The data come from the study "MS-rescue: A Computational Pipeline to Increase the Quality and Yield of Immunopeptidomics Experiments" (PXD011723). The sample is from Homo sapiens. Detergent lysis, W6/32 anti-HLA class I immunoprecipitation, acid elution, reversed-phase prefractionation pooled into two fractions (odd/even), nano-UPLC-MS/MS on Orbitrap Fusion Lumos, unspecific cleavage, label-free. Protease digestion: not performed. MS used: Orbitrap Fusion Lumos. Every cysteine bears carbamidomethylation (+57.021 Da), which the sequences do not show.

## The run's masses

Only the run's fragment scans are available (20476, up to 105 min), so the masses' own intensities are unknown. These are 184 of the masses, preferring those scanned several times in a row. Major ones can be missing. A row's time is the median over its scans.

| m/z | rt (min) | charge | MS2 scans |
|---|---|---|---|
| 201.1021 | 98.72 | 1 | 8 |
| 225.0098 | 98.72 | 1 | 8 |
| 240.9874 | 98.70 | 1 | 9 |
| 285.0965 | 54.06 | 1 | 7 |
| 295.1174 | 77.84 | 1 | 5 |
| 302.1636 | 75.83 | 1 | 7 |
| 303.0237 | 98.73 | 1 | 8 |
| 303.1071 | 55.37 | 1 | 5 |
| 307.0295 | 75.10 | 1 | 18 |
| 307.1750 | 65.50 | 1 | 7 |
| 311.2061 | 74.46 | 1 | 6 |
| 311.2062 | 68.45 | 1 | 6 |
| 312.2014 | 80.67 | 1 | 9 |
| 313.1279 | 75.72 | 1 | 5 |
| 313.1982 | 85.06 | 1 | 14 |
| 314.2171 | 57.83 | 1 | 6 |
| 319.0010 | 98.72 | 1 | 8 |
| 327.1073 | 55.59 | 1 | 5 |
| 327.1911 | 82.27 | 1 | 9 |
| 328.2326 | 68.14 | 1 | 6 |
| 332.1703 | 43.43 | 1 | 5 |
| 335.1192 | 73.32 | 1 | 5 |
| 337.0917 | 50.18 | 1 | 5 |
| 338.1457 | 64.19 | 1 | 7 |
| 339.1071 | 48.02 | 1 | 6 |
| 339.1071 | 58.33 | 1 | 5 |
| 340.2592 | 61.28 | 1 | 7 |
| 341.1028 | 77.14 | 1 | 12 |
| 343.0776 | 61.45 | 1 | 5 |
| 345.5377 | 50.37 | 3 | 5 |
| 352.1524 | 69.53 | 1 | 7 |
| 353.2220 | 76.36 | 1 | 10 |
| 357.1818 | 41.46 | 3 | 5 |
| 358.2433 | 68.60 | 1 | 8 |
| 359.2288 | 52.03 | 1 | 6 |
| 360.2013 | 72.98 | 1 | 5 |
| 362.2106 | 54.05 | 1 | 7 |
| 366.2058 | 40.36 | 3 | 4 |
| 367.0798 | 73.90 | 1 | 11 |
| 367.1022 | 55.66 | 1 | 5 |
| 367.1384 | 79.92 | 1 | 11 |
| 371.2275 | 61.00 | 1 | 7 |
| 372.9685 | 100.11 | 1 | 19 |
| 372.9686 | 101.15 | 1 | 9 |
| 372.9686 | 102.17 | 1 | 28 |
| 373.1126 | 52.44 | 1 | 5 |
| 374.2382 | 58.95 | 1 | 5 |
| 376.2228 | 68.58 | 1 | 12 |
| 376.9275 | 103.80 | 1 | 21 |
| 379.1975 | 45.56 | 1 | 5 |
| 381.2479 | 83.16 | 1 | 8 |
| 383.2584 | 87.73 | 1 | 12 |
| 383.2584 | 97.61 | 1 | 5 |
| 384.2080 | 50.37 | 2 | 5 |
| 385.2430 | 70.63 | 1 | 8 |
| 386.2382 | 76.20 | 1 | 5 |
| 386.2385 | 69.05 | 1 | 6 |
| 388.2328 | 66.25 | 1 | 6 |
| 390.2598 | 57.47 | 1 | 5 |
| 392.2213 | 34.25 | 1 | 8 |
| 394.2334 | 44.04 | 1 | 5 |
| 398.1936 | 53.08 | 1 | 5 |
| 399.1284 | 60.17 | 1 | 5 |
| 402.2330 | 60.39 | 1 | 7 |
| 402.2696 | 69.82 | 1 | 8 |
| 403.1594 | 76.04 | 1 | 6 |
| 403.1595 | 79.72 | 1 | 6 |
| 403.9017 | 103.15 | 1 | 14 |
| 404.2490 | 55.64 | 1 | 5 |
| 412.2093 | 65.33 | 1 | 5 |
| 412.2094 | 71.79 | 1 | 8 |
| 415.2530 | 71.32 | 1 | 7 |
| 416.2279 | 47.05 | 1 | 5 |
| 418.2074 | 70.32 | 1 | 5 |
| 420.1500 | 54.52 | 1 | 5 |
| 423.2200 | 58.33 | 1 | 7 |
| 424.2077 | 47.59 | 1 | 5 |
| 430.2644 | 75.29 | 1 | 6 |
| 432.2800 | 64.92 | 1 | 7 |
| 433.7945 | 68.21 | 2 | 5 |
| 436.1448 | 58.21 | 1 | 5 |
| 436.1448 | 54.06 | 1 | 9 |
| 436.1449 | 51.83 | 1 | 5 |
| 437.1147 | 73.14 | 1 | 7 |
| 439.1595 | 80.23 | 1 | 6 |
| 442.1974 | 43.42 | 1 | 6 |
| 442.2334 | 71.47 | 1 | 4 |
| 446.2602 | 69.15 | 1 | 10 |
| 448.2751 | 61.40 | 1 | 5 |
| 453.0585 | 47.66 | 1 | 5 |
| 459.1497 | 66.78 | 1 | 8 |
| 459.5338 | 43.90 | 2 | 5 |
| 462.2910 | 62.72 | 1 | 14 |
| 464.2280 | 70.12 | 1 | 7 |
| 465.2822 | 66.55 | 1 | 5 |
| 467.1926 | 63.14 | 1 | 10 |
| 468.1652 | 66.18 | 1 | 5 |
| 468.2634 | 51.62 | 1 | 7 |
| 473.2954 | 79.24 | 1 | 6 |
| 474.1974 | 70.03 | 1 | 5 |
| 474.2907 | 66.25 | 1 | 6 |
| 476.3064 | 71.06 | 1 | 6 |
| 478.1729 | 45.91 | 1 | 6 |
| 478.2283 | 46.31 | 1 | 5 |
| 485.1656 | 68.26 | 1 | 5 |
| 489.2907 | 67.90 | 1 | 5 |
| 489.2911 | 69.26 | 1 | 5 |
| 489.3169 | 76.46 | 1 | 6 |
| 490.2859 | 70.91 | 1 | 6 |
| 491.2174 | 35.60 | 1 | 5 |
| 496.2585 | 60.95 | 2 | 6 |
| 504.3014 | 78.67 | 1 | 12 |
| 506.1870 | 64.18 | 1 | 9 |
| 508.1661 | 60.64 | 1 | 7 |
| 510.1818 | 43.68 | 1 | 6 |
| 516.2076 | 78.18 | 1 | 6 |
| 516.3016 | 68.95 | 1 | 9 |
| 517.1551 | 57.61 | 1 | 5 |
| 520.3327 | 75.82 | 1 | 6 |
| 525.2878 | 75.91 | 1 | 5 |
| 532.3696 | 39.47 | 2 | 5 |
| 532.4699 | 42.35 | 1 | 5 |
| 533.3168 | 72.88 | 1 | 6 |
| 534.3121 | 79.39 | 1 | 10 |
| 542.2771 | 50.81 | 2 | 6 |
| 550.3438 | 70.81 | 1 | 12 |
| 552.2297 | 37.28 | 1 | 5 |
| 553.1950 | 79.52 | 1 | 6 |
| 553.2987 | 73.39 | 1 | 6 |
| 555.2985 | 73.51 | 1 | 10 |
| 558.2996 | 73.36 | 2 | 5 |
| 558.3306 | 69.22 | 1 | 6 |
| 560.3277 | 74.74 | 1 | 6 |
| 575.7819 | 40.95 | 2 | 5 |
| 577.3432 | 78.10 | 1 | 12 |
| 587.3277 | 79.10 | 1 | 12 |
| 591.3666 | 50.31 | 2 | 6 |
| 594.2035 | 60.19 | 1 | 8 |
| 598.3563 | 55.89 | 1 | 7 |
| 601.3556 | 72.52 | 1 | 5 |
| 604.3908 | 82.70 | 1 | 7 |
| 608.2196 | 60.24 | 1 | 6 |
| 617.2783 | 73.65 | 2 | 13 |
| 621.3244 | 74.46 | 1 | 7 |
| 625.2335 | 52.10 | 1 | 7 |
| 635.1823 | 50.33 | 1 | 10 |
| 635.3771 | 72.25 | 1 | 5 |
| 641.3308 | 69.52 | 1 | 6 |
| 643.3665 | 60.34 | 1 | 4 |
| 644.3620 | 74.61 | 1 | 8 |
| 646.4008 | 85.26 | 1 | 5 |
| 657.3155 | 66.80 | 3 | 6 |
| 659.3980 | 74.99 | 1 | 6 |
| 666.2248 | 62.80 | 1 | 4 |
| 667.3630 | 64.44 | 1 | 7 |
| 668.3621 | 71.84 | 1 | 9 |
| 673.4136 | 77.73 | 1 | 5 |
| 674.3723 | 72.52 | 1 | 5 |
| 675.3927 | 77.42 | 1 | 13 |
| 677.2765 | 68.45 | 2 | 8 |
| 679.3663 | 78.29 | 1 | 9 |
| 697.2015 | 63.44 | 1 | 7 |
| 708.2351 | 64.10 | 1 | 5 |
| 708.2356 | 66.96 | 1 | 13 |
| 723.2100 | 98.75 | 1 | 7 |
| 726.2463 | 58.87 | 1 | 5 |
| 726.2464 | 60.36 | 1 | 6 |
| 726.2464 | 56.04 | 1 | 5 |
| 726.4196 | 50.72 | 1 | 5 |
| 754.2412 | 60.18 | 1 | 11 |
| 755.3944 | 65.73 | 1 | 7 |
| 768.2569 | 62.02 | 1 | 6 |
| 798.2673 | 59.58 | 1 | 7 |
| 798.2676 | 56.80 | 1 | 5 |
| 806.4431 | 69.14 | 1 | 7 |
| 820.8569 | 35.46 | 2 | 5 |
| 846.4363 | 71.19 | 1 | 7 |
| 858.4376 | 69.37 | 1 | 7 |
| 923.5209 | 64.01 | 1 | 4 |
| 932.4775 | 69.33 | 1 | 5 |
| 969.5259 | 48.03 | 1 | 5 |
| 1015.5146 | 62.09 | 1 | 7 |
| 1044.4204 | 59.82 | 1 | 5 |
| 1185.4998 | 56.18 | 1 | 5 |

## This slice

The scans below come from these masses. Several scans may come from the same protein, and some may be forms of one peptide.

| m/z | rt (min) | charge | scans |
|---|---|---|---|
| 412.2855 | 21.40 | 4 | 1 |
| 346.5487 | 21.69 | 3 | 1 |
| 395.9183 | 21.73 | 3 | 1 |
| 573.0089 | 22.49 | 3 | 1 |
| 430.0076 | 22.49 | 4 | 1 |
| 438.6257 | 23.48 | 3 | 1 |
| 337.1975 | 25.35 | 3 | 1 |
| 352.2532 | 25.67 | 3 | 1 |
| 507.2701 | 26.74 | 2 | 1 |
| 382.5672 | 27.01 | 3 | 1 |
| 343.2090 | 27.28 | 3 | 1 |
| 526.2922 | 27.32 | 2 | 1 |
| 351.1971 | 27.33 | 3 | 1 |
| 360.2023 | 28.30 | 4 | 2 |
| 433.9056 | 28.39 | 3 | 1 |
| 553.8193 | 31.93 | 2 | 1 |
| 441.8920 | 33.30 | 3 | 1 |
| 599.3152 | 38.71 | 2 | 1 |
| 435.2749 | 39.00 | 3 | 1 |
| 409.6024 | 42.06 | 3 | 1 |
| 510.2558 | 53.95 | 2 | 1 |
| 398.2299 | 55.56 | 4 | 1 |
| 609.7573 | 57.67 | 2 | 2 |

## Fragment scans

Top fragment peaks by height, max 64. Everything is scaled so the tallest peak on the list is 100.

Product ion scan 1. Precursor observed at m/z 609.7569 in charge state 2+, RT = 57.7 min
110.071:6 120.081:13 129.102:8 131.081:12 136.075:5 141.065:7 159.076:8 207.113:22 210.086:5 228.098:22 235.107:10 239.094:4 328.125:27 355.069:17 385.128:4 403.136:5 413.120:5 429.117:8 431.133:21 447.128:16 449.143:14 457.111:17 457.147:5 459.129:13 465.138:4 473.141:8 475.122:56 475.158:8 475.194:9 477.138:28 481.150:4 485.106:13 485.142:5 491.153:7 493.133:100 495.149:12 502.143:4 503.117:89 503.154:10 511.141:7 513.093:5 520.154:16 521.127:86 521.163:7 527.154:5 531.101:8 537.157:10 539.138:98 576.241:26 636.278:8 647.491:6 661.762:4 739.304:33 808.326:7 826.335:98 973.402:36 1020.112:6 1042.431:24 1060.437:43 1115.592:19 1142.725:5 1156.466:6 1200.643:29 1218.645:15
Call: GTSFSYTFHGD (prob. 0.99)
Identified fragments:
y7	826.34
y9	1060.44
y8	973.40
y6	739.30
y3	328.13
y5	576.24
y9-H2O	1042.43
b3-H2O	228.10
immonium F	120.08
a2	131.08
y4	475.19
b2	159.08
y7-H2O	808.33
b2-H2O	141.07
immonium H	110.07
immonium Y	136.08

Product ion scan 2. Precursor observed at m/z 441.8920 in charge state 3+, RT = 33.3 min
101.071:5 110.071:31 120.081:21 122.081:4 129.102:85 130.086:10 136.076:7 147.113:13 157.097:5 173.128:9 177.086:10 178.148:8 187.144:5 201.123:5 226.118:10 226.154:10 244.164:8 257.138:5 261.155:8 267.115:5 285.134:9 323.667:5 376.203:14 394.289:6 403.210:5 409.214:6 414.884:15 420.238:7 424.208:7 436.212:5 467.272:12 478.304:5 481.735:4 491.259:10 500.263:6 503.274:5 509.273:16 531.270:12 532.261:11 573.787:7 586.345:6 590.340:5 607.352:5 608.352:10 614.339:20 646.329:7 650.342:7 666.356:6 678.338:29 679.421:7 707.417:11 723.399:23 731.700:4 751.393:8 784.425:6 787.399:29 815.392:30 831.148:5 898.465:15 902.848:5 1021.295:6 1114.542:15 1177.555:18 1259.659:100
Call: RM[Oxidation]VQFHFTNK (prob. 0.99)
Identified fragments:
y1-H2O	129.10
immonium H	110.07
b6	815.39
a6	787.40
b5	678.34
immonium F	120.08
b5-CH4SO	614.34
b9	1177.56
y4	509.27
b7-CH4SO	898.47
y1	147.11
b4-CH4SO	467.27
b4	531.27
b8²⁺	532.26
y4-H2O	491.26
y1-NH3	130.09
b6-CH4SO	751.39
y2	261.16
y5	646.33
a5	650.34
immonium Q	101.07
parent-NH3³⁺	436.21
y5²⁺	323.67
b3	403.21
a4	503.27
b7²⁺	481.74

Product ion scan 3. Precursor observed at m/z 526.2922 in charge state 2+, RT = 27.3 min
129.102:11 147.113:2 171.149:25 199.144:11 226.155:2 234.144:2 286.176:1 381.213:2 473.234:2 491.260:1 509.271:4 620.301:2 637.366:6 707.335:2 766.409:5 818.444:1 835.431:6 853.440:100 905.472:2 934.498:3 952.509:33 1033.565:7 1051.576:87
Call: VVSEKQFSK (prob. 0.99)
Identified fragments:
y7	853.44
parent	1051.58
y8	952.51
a2	171.15
y1-H2O	129.10
b2	199.14
y5	637.37
y7-H2O	835.43
y6	766.41
y4	509.27
y8-H2O	934.50
y1	147.11
y2	234.14
b8	905.47
SEKQ internal	473.23
y3	381.21
b7	818.44
b3	286.18
y4-H2O	491.26

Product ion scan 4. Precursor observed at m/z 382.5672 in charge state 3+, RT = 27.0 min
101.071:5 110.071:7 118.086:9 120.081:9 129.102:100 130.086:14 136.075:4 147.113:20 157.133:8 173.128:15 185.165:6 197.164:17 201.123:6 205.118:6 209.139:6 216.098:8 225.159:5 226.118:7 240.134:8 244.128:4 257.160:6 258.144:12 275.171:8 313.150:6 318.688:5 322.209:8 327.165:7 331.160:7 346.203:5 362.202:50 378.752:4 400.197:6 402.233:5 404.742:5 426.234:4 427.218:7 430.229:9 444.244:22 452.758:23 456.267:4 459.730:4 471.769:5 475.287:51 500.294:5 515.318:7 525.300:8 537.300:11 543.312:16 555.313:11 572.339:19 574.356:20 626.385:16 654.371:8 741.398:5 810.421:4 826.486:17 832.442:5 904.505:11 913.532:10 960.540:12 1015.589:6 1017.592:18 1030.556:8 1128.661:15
Call: KISDKVISQK (prob. 0.99)
Identified fragments:
y1-H2O	129.10
y4	475.29
y3	362.20
y8²⁺	452.76
b4	444.24
y1	147.11
y5	574.36
b5	572.34
y9	1017.59
IS-CO internal	173.13
y1-NH3	130.09
y2-NH3	258.14
y8	904.51
b5-NH3	555.31
SDKV internal	430.23
SQ internal	216.10
y2	275.17
b4-NH3	427.22
SDK internal	331.16
IS internal	201.12
y2-H2O	257.16
SDK-H2O internal	313.15
immonium Q	101.07
b2-NH3	225.16
b9²⁺	500.29
b4-H2O	426.23
DK internal	244.13

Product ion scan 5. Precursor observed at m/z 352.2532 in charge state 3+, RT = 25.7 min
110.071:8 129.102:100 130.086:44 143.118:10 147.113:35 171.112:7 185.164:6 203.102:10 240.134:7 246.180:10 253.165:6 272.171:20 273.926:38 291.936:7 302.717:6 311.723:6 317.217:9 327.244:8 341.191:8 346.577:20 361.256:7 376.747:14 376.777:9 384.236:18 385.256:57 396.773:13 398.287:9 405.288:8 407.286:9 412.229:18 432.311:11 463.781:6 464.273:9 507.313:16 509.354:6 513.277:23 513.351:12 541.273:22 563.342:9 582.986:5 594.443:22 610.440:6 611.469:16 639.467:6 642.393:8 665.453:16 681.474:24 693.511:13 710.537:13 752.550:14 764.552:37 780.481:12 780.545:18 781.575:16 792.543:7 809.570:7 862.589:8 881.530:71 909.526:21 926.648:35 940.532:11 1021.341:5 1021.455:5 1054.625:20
Call: KIRKLVAVK (prob. 0.99)
Identified fragments:
y1-H2O	129.10
y1-NH3	130.09
y1	147.11
y8	926.65
parent-NH3³⁺	346.58
a7	781.58
a5	611.47
b7-NH3²⁺	396.77
y2	246.18
y3	317.22
b3	398.29
y7²⁺	407.29
b7²⁺	405.29
b6-NH3²⁺	361.26
b7	809.57
b7-NH3	792.54
b4-NH3	509.35
b5-NH3²⁺	311.72
b5	639.47

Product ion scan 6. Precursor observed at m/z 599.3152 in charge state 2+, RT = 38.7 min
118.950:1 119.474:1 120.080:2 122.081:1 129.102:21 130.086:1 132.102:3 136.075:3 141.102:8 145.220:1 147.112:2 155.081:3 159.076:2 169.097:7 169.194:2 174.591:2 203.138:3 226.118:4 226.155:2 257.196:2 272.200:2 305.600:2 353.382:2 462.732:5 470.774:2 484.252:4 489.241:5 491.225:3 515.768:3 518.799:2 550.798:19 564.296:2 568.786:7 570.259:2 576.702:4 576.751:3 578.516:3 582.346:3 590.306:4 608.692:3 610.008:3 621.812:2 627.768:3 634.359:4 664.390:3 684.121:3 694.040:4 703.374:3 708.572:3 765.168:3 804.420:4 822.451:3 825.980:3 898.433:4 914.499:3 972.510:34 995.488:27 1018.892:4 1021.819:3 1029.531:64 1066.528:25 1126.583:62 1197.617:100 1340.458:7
Call: APGPATREAGSAL (prob. 0.95)
Identified fragments:
parent	1197.62
y11	1029.53
y12	1126.58
y10	972.51
b11	995.49
b12	1066.53
a2	141.10
b2	169.10
b11-H2O²⁺	489.24
y8	804.42
parent-H2O²⁺	590.31
b3	226.12
y1	132.10
y7	703.37
y2	203.14
PG internal	155.08
SA internal	159.08

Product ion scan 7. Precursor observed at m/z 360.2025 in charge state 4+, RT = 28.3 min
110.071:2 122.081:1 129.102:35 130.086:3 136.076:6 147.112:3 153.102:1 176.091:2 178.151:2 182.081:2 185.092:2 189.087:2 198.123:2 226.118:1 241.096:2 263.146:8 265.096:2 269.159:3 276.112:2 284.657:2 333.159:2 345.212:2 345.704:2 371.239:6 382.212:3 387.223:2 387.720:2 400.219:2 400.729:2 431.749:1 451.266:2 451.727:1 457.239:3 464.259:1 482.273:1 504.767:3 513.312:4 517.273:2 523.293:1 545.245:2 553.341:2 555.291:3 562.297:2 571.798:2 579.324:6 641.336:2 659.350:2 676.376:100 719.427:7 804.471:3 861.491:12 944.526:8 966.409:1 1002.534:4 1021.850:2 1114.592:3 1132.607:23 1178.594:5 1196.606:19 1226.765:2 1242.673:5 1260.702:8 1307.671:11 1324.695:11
Call: IKSTM[Oxidation]GKPQRLY (prob. 0.99)
Identified fragments:
y5	676.38
y10-CH4SO	1132.61
y10	1196.61
y7	861.49
y11	1324.70
y11-NH3	1307.67
y8-CH4SO	944.53
y11-CH4SO	1260.70
immonium Y	136.08
y4	579.32
y10-H2O	1178.59
y9²⁺	555.29
y8²⁺	504.77
y6	804.47
y3	451.27
y5-NH3	659.35
y1	182.08
M[Oxidation]GK internal	333.16
y4-NH3	562.30
ST internal	189.09
PQ-CO internal	198.12
y9-CH4SO²⁺	523.29
PQ internal	226.12

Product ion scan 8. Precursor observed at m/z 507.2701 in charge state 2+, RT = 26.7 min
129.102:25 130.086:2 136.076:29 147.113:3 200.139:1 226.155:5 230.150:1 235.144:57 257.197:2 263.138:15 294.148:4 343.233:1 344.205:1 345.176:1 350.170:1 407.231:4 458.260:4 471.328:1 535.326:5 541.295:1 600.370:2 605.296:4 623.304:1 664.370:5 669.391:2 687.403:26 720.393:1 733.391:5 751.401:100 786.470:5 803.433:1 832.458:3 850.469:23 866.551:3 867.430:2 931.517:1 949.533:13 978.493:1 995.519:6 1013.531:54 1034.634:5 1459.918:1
Call: YVSEKIM[Oxidation]K (prob. 0.99)
Identified fragments:
y6	751.40
a2	235.14
parent	1013.53
immonium Y	136.08
y6-CH4SO	687.40
y1-H2O	129.10
y7	850.47
b2	263.14
y5	664.37
y6-H2O	733.39
y7-CH4SO	786.47
y4	535.33
SEKI internal	458.26
y2	294.15
y3	407.23
y7-H2O	832.46
y1	147.11
b7	867.43
y5-CH4SO	600.37
y1-NH3	130.09
b3	350.17
SEK internal	345.18
b6	720.39
y2-CH4SO	230.15
y3-CH4SO	343.23
b7-CH4SO	803.43
y4-CH4SO	471.33

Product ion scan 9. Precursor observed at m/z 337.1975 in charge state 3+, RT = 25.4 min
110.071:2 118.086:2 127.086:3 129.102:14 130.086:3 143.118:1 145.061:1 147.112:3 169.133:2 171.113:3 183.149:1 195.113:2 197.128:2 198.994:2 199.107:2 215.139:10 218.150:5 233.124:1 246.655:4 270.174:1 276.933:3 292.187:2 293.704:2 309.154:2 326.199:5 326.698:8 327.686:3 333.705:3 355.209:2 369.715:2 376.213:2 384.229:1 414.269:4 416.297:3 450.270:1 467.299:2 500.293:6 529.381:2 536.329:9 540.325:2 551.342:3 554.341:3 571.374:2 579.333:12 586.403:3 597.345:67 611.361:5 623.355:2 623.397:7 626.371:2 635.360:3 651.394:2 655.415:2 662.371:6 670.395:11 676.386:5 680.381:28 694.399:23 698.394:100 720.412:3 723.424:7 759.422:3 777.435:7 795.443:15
Call: TPRKASGPPV (prob. 0.99)
Identified fragments:
b7	698.39
PRKASG internal	597.35
b7-H2O	680.38
b8	795.44
a7	670.40
y2	215.14
b5-H2O	536.33
b8-H2O	777.44
b5	554.34
a2	171.11
PRKAS internal	540.33
y2-H2O	197.13
b3	355.21
PP internal	195.11
y1	118.09
b2	199.11
SG internal	145.06

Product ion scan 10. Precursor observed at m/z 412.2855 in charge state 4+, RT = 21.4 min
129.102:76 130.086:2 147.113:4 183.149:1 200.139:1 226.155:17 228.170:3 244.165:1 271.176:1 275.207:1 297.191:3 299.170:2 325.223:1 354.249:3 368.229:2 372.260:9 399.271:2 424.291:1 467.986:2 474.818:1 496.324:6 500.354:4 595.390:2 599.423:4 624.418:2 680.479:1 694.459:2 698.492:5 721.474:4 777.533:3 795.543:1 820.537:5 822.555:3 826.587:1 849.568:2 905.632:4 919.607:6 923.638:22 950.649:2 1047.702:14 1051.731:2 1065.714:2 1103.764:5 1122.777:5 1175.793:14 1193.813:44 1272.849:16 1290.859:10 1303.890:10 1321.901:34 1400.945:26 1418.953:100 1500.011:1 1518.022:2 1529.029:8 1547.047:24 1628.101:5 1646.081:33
Call: VKPKAAKPKVVKPKK (prob. 0.99)
Identified fragments:
y13	1418.95
y1-H2O	129.10
y11	1193.81
y12	1321.90
y14	1547.05
y8	923.64
KP internal	226.16
b10	1047.70
y3	372.26
PKAAK internal	496.32
y10	1122.78
b8	820.54
y6	698.49
y1	147.11
y5	599.42
y4	500.35
b2	228.17
y3-H2O	354.25
PKA internal	297.19
y1-NH3	130.09
PKAA internal	368.23
y9	1051.73
KAAK internal	399.27
b6	595.39
KA internal	200.14
y7	826.59
KAA internal	271.18
y2	275.21
PKVV internal	424.29
b3	325.22
b14	1500.01
b9²⁺	474.82

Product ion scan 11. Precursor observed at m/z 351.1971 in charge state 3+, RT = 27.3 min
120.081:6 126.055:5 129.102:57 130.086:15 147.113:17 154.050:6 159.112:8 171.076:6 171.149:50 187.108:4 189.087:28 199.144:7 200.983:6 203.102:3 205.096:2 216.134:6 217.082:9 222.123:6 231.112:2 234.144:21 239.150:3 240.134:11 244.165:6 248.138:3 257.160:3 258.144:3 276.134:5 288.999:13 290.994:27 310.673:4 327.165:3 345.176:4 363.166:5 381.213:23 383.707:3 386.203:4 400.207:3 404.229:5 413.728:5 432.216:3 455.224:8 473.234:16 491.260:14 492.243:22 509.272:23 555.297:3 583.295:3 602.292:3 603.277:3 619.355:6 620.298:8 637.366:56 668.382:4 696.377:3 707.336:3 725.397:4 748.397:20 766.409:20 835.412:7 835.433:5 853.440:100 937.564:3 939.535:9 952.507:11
Same neutral mass as scan 3, in a different charge state and at about the same time. The peaks in common include scan 3's y1, y2, y3, y4, y5, y6, y7 and y8.
Call: VVSEKQFSK (prob. 0.99)
Identified fragments:
y7	853.44
y1-H2O	129.10
y5	637.37
a2	171.15
SE-CO internal	189.09
y4	509.27
y3	381.21
y4-NH3	492.24
y2	234.14
y6-H2O	748.40
y6	766.41
y1	147.11
SEKQ internal	473.23
y1-NH3	130.09
y4-H2O	491.26
EK-H2O internal	240.13
y8	952.51
SE internal	217.08
VS-CO internal	159.11
b2	199.14
y5-H2O	619.36
y2-H2O	216.13
immonium F	120.08
QF internal	276.13
KQF internal	404.23
QFS internal	363.17
y7-H2O	835.43
SEK internal	345.18
VS internal	187.11
y5-NH3²⁺	310.67
EKQ internal	386.20
KQ internal	257.16
y6²⁺	383.71
QF-CO internal	248.14
SEK-H2O internal	327.17
EK internal	258.14

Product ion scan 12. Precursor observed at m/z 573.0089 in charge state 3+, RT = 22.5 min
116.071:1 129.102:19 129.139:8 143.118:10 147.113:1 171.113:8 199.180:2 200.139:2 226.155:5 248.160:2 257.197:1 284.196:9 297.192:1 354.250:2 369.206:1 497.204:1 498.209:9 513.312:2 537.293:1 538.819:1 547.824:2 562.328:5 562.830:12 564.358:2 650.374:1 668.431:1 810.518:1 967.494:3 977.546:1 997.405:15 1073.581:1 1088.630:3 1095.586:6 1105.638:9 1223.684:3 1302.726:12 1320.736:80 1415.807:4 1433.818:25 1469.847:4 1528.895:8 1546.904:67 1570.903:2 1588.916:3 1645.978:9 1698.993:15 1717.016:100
Call: AVLLPKKTESHHKTK (prob. 0.99)
Identified fragments:
parent	1717.02
y11	1320.74
y13	1546.90
y12	1433.82
y1-H2O	129.10
y11-H2O	1302.73
a2	143.12
b3	284.20
y14	1645.98
b2	171.11
y13-H2O	1528.90
y9	1095.59
PK internal	226.16
b13	1469.85
y12-H2O	1415.81
y10	1223.68
y8	967.49
b14	1570.90
y2	248.16
y4	513.31
PKK internal	354.25
y5	650.37
y1	147.11
KK internal	257.20
y2-NH3²⁺	116.07
y6²⁺	369.21

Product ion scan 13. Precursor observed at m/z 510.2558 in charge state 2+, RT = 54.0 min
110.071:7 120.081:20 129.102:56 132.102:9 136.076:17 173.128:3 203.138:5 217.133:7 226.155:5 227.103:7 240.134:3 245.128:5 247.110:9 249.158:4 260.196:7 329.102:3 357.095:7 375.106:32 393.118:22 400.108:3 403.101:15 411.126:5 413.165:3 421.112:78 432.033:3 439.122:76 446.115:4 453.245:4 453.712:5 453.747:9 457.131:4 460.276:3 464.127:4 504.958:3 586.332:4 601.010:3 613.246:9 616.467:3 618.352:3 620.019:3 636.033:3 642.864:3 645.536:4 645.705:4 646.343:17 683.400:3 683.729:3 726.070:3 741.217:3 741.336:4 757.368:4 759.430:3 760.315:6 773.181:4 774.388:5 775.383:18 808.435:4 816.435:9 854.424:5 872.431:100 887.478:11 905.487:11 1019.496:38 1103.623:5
Call: FPEADAEKL (prob. 0.99)
Identified fragments:
y8	872.43
parent	1019.50
immonium F	120.08
y7	775.38
y6	646.34
PEADAE internal	613.25
y1	132.10
y2	260.20
a2	217.13
b7	760.32
b2	245.13
y8-H2O	854.42
y7-H2O	757.37
PEAD internal	413.17
y4	460.28

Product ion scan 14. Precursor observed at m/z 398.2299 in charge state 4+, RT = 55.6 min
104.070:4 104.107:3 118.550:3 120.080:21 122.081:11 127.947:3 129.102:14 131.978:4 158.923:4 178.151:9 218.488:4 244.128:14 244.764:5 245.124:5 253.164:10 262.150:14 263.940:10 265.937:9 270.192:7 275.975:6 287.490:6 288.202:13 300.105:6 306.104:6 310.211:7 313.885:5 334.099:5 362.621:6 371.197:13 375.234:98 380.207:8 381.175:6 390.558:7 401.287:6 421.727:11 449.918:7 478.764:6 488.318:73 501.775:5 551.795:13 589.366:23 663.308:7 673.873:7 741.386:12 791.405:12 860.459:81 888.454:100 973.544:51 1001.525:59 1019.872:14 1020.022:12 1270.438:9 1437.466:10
Call: PKTREEFLTLIRS (prob. 0.98)
Identified fragments:
b7	888.45
y3	375.23
a7	860.46
y4	488.32
y5	589.37
immonium F	120.08
y2	262.15
b9²⁺	551.80
b6²⁺	371.20
b6	741.39
y11-H2O²⁺	673.87
IR internal	270.19
y2-NH3	245.12

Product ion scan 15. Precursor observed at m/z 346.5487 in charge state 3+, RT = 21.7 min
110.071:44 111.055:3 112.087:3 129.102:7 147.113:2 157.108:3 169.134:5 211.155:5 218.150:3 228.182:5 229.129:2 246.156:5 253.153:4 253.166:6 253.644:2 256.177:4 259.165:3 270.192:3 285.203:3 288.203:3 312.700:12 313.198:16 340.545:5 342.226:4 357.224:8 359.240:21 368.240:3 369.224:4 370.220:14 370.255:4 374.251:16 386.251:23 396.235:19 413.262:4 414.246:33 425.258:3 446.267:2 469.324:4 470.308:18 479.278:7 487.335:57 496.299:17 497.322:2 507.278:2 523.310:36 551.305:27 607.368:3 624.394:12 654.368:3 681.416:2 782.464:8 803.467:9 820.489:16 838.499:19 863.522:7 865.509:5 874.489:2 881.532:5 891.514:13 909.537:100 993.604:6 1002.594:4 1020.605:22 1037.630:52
Call: RVGTHIRAK (prob. 0.99)
Identified fragments:
y4	487.34
parent	1037.63
immonium H	110.07
a5	523.31
b4	414.25
b5	551.31
a4	386.25
b4-H2O	396.24
y4-NH3	470.31
y3	374.25
b3	313.20
b7	820.49
y5	624.39
y5²⁺	312.70
b7-NH3	803.47
y3-NH3	357.22
y7	782.46
y1-H2O	129.10
y8-H2O	863.52
parent-H2O³⁺	340.55
y8	881.53
a2	228.18
b2	256.18
y4-H2O	469.32
y2	218.15
y5-NH3	607.37
IR internal	270.19
a3	285.20
immonium R-NH3	112.09
b8²⁺	446.27
y1	147.11

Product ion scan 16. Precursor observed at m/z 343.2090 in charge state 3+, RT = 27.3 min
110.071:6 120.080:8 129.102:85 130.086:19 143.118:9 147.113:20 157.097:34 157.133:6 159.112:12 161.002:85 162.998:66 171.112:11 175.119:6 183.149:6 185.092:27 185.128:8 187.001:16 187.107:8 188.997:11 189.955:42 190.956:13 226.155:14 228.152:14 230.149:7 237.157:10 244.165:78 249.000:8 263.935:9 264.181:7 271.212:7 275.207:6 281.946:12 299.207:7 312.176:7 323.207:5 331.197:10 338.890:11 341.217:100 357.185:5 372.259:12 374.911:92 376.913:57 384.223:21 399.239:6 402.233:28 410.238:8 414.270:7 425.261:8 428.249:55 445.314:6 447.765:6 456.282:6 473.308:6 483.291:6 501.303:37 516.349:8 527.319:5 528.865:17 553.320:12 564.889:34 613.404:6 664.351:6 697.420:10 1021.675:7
Call: TTKAVVSPPK (prob. 0.99)
Identified fragments:
y3	341.22
y1-H2O	129.10
y2	244.17
y4	428.25
b5	501.30
b3-H2O²⁺	157.10
b4	402.23
b2-H2O	185.09
b4-H2O	384.22
y1	147.11
y1-NH3	130.09
y2-H2O	226.16
y3²⁺	171.11
b3	331.20
y7	697.42
y4-H2O	410.24
KAV internal	299.21
a5	473.31
b5-H2O	483.29
y5	527.32
y3-H2O	323.21

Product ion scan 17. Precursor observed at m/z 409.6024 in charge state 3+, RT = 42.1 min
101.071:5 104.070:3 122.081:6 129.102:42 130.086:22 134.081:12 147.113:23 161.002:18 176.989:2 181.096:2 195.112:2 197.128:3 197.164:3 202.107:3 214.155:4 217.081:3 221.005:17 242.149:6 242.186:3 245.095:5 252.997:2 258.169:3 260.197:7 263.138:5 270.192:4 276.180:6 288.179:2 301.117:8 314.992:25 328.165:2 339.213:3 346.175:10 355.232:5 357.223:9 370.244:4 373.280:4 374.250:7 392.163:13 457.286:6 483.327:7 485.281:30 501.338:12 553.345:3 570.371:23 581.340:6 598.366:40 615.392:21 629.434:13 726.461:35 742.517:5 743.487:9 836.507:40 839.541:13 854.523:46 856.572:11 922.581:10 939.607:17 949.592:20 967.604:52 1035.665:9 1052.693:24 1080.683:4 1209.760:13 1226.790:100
Call: RLSQLKQLLK (prob. 0.99)
Identified fragments:
parent	1226.79
b8	967.60
b7	854.52
y1-H2O	129.10
b7-H2O	836.51
b5	598.37
b6	726.46
b4	485.28
a9	1052.69
a5	570.37
y1	147.11
y1-NH3	130.09
b8-H2O	949.59
a8	939.61
y5	629.43
y4	501.34
b3	357.22
y2	260.20
y4-H2O	483.33
QL internal	242.15
a4	457.29
b5-NH3	581.34
immonium Q	101.07
y6	742.52
QLL internal	355.23
b2	270.19
QL-CO internal	214.16
b9	1080.68
y3	373.28
QLK internal	370.24
y2-H2O	242.19
b3-H2O	339.21

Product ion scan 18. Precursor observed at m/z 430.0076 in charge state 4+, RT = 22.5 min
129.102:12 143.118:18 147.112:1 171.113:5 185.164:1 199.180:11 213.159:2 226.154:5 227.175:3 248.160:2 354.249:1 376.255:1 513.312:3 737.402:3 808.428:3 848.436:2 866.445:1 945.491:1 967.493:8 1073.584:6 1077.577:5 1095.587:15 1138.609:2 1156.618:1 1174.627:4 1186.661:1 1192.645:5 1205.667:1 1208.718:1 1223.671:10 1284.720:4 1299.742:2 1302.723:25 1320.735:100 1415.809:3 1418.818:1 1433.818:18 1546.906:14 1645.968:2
The same neutral mass as scan 12, at another charge and at about the same time. Shared peaks include that scan's y4, y8, y9, y10, y11, y12, y13 and y14.
Call: AVLLPKKTESHHKTK (prob. 0.99)
Identified fragments:
y11	1320.74
y11-H2O	1302.72
y12	1433.82
a2	143.12
y9	1095.59
y13	1546.91
y1-H2O	129.10
LL-CO internal	199.18
y10	1223.67
y8	967.49
PK internal	226.15
y9-H2O	1077.58
b2	171.11
y6	737.40
y12-H2O	1415.81
LL internal	227.18
y4	513.31
y7-H2O	848.44
y2	248.16
y14	1645.97
VL internal	213.16
VL-CO internal	185.16
y10-H2O	1205.67
y1	147.11
y3	376.26
PKK internal	354.25
y7	866.45

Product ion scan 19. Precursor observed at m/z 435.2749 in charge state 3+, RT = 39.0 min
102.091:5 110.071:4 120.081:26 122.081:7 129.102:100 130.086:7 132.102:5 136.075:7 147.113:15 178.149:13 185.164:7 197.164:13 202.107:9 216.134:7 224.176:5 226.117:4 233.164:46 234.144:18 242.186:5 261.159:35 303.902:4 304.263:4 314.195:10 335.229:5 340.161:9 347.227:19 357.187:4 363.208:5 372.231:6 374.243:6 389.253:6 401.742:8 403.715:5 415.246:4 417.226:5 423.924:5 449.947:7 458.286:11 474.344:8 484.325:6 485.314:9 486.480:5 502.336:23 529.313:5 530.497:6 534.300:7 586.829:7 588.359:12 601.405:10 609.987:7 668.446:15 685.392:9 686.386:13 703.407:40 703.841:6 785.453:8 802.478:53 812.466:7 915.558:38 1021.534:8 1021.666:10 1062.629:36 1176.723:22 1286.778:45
Call: KLFLVNNKISK (prob. 0.99)
Identified fragments:
y1-H2O	129.10
y7	802.48
LF-CO internal	233.16
y6	703.41
y8	915.56
y9	1062.63
LF internal	261.16
immonium F	120.08
b4	502.34
y3	347.23
y2	234.14
y1	147.11
y6-NH3	686.39
y10²⁺	588.36
y8²⁺	458.29
b5	601.41
b4-NH3	485.31
y6-H2O	685.39
y7²⁺	401.74
a4	474.34
y7-NH3	785.45
y2-H2O	216.13
y1-NH3	130.09
b7-NH3	812.47
b3	389.25
b3-NH3	372.23
LFL internal	374.24
b4-H2O	484.33
b2-H2O	224.18
b2	242.19
b7²⁺	415.25
NNK internal	357.19

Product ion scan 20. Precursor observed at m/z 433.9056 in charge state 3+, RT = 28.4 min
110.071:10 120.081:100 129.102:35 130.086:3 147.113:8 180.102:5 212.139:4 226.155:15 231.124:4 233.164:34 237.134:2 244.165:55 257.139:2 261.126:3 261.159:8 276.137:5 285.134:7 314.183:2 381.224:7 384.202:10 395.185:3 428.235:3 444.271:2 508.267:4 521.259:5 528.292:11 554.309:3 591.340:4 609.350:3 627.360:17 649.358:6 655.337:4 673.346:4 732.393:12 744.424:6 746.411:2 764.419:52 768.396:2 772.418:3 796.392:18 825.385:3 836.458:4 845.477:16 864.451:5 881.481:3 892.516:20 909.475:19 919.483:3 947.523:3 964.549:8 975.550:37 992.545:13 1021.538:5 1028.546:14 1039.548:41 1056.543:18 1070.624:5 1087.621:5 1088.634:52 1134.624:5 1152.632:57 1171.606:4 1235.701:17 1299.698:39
Call: FLM[Oxidation]KHVFHPK (prob. 0.99)
Identified fragments:
immonium F	120.08
y9	1152.63
y2	244.17
y6	764.42
y9-CH4SO	1088.63
y8	1039.55
parent	1299.70
y8-CH4SO	975.55
y1-H2O	129.10
a2	233.16
y7	892.52
b8	1056.54
y5	627.36
y2-H2O	226.16
a8	1028.55
b8-CH4SO	992.55
y4	528.29
HVF internal	384.20
immonium H	110.07
y1	147.11
b2	261.16
FH internal	285.13
y3	381.22
a6	744.42
HVFH internal	521.26
M[Oxidation]K internal	276.14
b5-H2O	655.34
b5	673.35
LM[Oxidation] internal	261.13
b6	772.42
b5-CH4SO	609.35
y1-NH3	130.09
b7	919.48
HV internal	237.13
y5²⁺	314.18
FH-CO internal	257.14

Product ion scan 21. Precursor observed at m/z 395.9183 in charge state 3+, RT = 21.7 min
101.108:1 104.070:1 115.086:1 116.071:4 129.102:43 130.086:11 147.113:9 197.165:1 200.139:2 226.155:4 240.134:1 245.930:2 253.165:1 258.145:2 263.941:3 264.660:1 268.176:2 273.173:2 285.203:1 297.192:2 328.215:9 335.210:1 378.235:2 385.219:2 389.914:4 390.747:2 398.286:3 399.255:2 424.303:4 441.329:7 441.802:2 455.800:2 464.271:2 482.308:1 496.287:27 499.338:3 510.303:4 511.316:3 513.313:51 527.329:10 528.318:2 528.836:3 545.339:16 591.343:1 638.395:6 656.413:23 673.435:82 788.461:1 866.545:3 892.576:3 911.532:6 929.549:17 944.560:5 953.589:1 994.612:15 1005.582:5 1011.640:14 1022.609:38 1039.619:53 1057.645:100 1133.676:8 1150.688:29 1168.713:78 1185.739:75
Call: KLRDKRLEK (prob. 0.99)
Identified fragments:
y8	1057.65
y5	673.44
parent	1185.74
b4	513.31
y1-H2O	129.10
b8-NH3	1022.61
b4-NH3	496.29
y5-NH3	656.41
y4	545.34
y1-NH3	130.09
y4-H2O	527.33
y1	147.11
y5-H2O²⁺	328.22
y7	944.56
parent-H2O³⁺	389.91
b7-H2O	892.58
b8-H2O²⁺	511.32
b3	398.29
b6²⁺	399.26
b6-NH3²⁺	390.75
y7-NH3²⁺	464.27
y2-H2O	258.15
y4-NH3	528.32
y4²⁺	273.17
LRD internal	385.22
b7²⁺	455.80
a1	101.11
y6	788.46
y4-NH3²⁺	264.66
KR internal	285.20

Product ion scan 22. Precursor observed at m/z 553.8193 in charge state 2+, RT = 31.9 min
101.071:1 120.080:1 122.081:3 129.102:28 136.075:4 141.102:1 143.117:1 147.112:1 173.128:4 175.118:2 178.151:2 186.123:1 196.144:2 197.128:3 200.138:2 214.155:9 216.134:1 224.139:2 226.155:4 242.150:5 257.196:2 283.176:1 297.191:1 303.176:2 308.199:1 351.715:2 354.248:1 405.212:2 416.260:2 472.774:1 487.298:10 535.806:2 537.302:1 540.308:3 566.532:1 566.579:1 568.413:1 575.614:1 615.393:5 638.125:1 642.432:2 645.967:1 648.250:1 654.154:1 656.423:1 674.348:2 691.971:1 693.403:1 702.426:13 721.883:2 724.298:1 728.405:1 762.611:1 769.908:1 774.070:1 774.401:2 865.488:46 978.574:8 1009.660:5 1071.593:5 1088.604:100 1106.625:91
Call: QLYSKAIQR (prob. 0.99)
Identified fragments:
parent	1106.63
y7	865.49
y6	702.43
y4	487.30
a2	214.16
y8	978.57
y5	615.39
b2	242.15
immonium Y	136.08
b6-NH3	674.35
b2-H2O	224.14
y6²⁺	351.72
y3	416.26
y2	303.18
b3	405.21
y1	175.12
y5²⁺	308.20
a1	101.07

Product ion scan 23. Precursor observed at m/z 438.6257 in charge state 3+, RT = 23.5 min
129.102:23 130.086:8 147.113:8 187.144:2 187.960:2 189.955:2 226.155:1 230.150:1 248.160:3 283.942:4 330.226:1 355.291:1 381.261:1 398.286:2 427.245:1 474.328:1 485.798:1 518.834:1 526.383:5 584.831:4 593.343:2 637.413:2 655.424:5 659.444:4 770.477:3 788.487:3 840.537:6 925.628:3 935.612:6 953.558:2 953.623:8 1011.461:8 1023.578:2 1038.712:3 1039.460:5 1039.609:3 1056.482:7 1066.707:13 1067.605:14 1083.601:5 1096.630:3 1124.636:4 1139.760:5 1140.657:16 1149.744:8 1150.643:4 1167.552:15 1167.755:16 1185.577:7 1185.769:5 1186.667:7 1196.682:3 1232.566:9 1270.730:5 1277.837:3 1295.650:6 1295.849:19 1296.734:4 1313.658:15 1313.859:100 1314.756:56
Call: RLKKEGKLLTK (prob. 0.99)
Identified fragments:
parent	1313.86
y1-H2O	129.10
b10	1167.76
b9	1066.71
b10-H2O	1149.74
y1	147.11
b8	953.62
y1-NH3	130.09
b8-H2O	935.61
b7	840.54
b4	526.38
a10	1139.76
b5	655.42
y6	659.44
y2	248.16
a9	1038.71
y7-H2O	770.48
y7	788.49
a8	925.63
b3	398.29
b5-H2O	637.41
y4	474.33
y6²⁺	330.23
y2-H2O	230.15
b3-NH3	381.26

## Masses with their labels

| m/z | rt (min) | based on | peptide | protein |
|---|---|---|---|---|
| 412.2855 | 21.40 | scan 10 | VKPKAAKPKVVKPKK | H1-2 |
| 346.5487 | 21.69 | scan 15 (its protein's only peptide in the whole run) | RVGTHIRAK | RPL36 (rests on one peptide) |
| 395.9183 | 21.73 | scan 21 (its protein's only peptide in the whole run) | KLRDKRLEK | LRRC47 (rests on one peptide) |
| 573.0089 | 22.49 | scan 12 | AVLLPKKTESHHKTK | H2AC14 |
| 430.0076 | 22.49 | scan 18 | AVLLPKKTESHHKTK | H2AC14 |
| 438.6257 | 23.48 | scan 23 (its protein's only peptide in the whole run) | RLKKEGKLLTK | EIF5B (rests on one peptide) |
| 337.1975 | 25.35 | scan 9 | TPRKASGPPV | H1-2 |
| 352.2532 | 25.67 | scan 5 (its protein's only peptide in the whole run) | KIRKLVAVK | MLKL (rests on one peptide) |
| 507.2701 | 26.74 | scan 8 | YVSEKIM[Oxidation]K | NIP7 |
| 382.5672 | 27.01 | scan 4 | KISDKVISQK | MYO7B |
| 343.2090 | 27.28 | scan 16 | TTKAVVSPPK | RGPD1 (or a close relative) |
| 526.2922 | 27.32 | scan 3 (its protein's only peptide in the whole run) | VVSEKQFSK | RPL22L1 (rests on one peptide) |
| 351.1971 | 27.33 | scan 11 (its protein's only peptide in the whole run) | VVSEKQFSK | RPL22L1 (rests on one peptide) |
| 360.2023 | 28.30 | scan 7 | IKSTM[Oxidation]GKPQRLY | RPL10A |
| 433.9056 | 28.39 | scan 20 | FLM[Oxidation]KHVFHPK | PRKDC |
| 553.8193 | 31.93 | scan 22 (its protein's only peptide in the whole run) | QLYSKAIQR | FBXO5 (rests on one peptide) |
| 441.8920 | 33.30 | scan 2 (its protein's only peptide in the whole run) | RM[Oxidation]VQFHFTNK | MED25 (rests on one peptide) |
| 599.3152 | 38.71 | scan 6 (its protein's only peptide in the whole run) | APGPATREAGSAL | CCNA2 (rests on one peptide) |
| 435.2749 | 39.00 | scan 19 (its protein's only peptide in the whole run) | KLFLVNNKISK | PPP1R7 (rests on one peptide) |
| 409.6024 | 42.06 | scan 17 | RLSQLKQLLK | CCDC124 |
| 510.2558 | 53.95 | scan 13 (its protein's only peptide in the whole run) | FPEADAEKL | KMT2D (rests on one peptide) |
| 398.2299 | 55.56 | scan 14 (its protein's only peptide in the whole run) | PKTREEFLTLIRS | GCH1 (rests on one peptide) |
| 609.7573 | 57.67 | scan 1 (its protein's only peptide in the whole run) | GTSFSYTFHGD | DNAJB1 (rests on one peptide) |

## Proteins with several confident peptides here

- Scans 9 and 10: 2 peptides of Histone H1.2 (H1-2, P16403). These scans cover residues 31-40 and 193-207 of its 213 residues.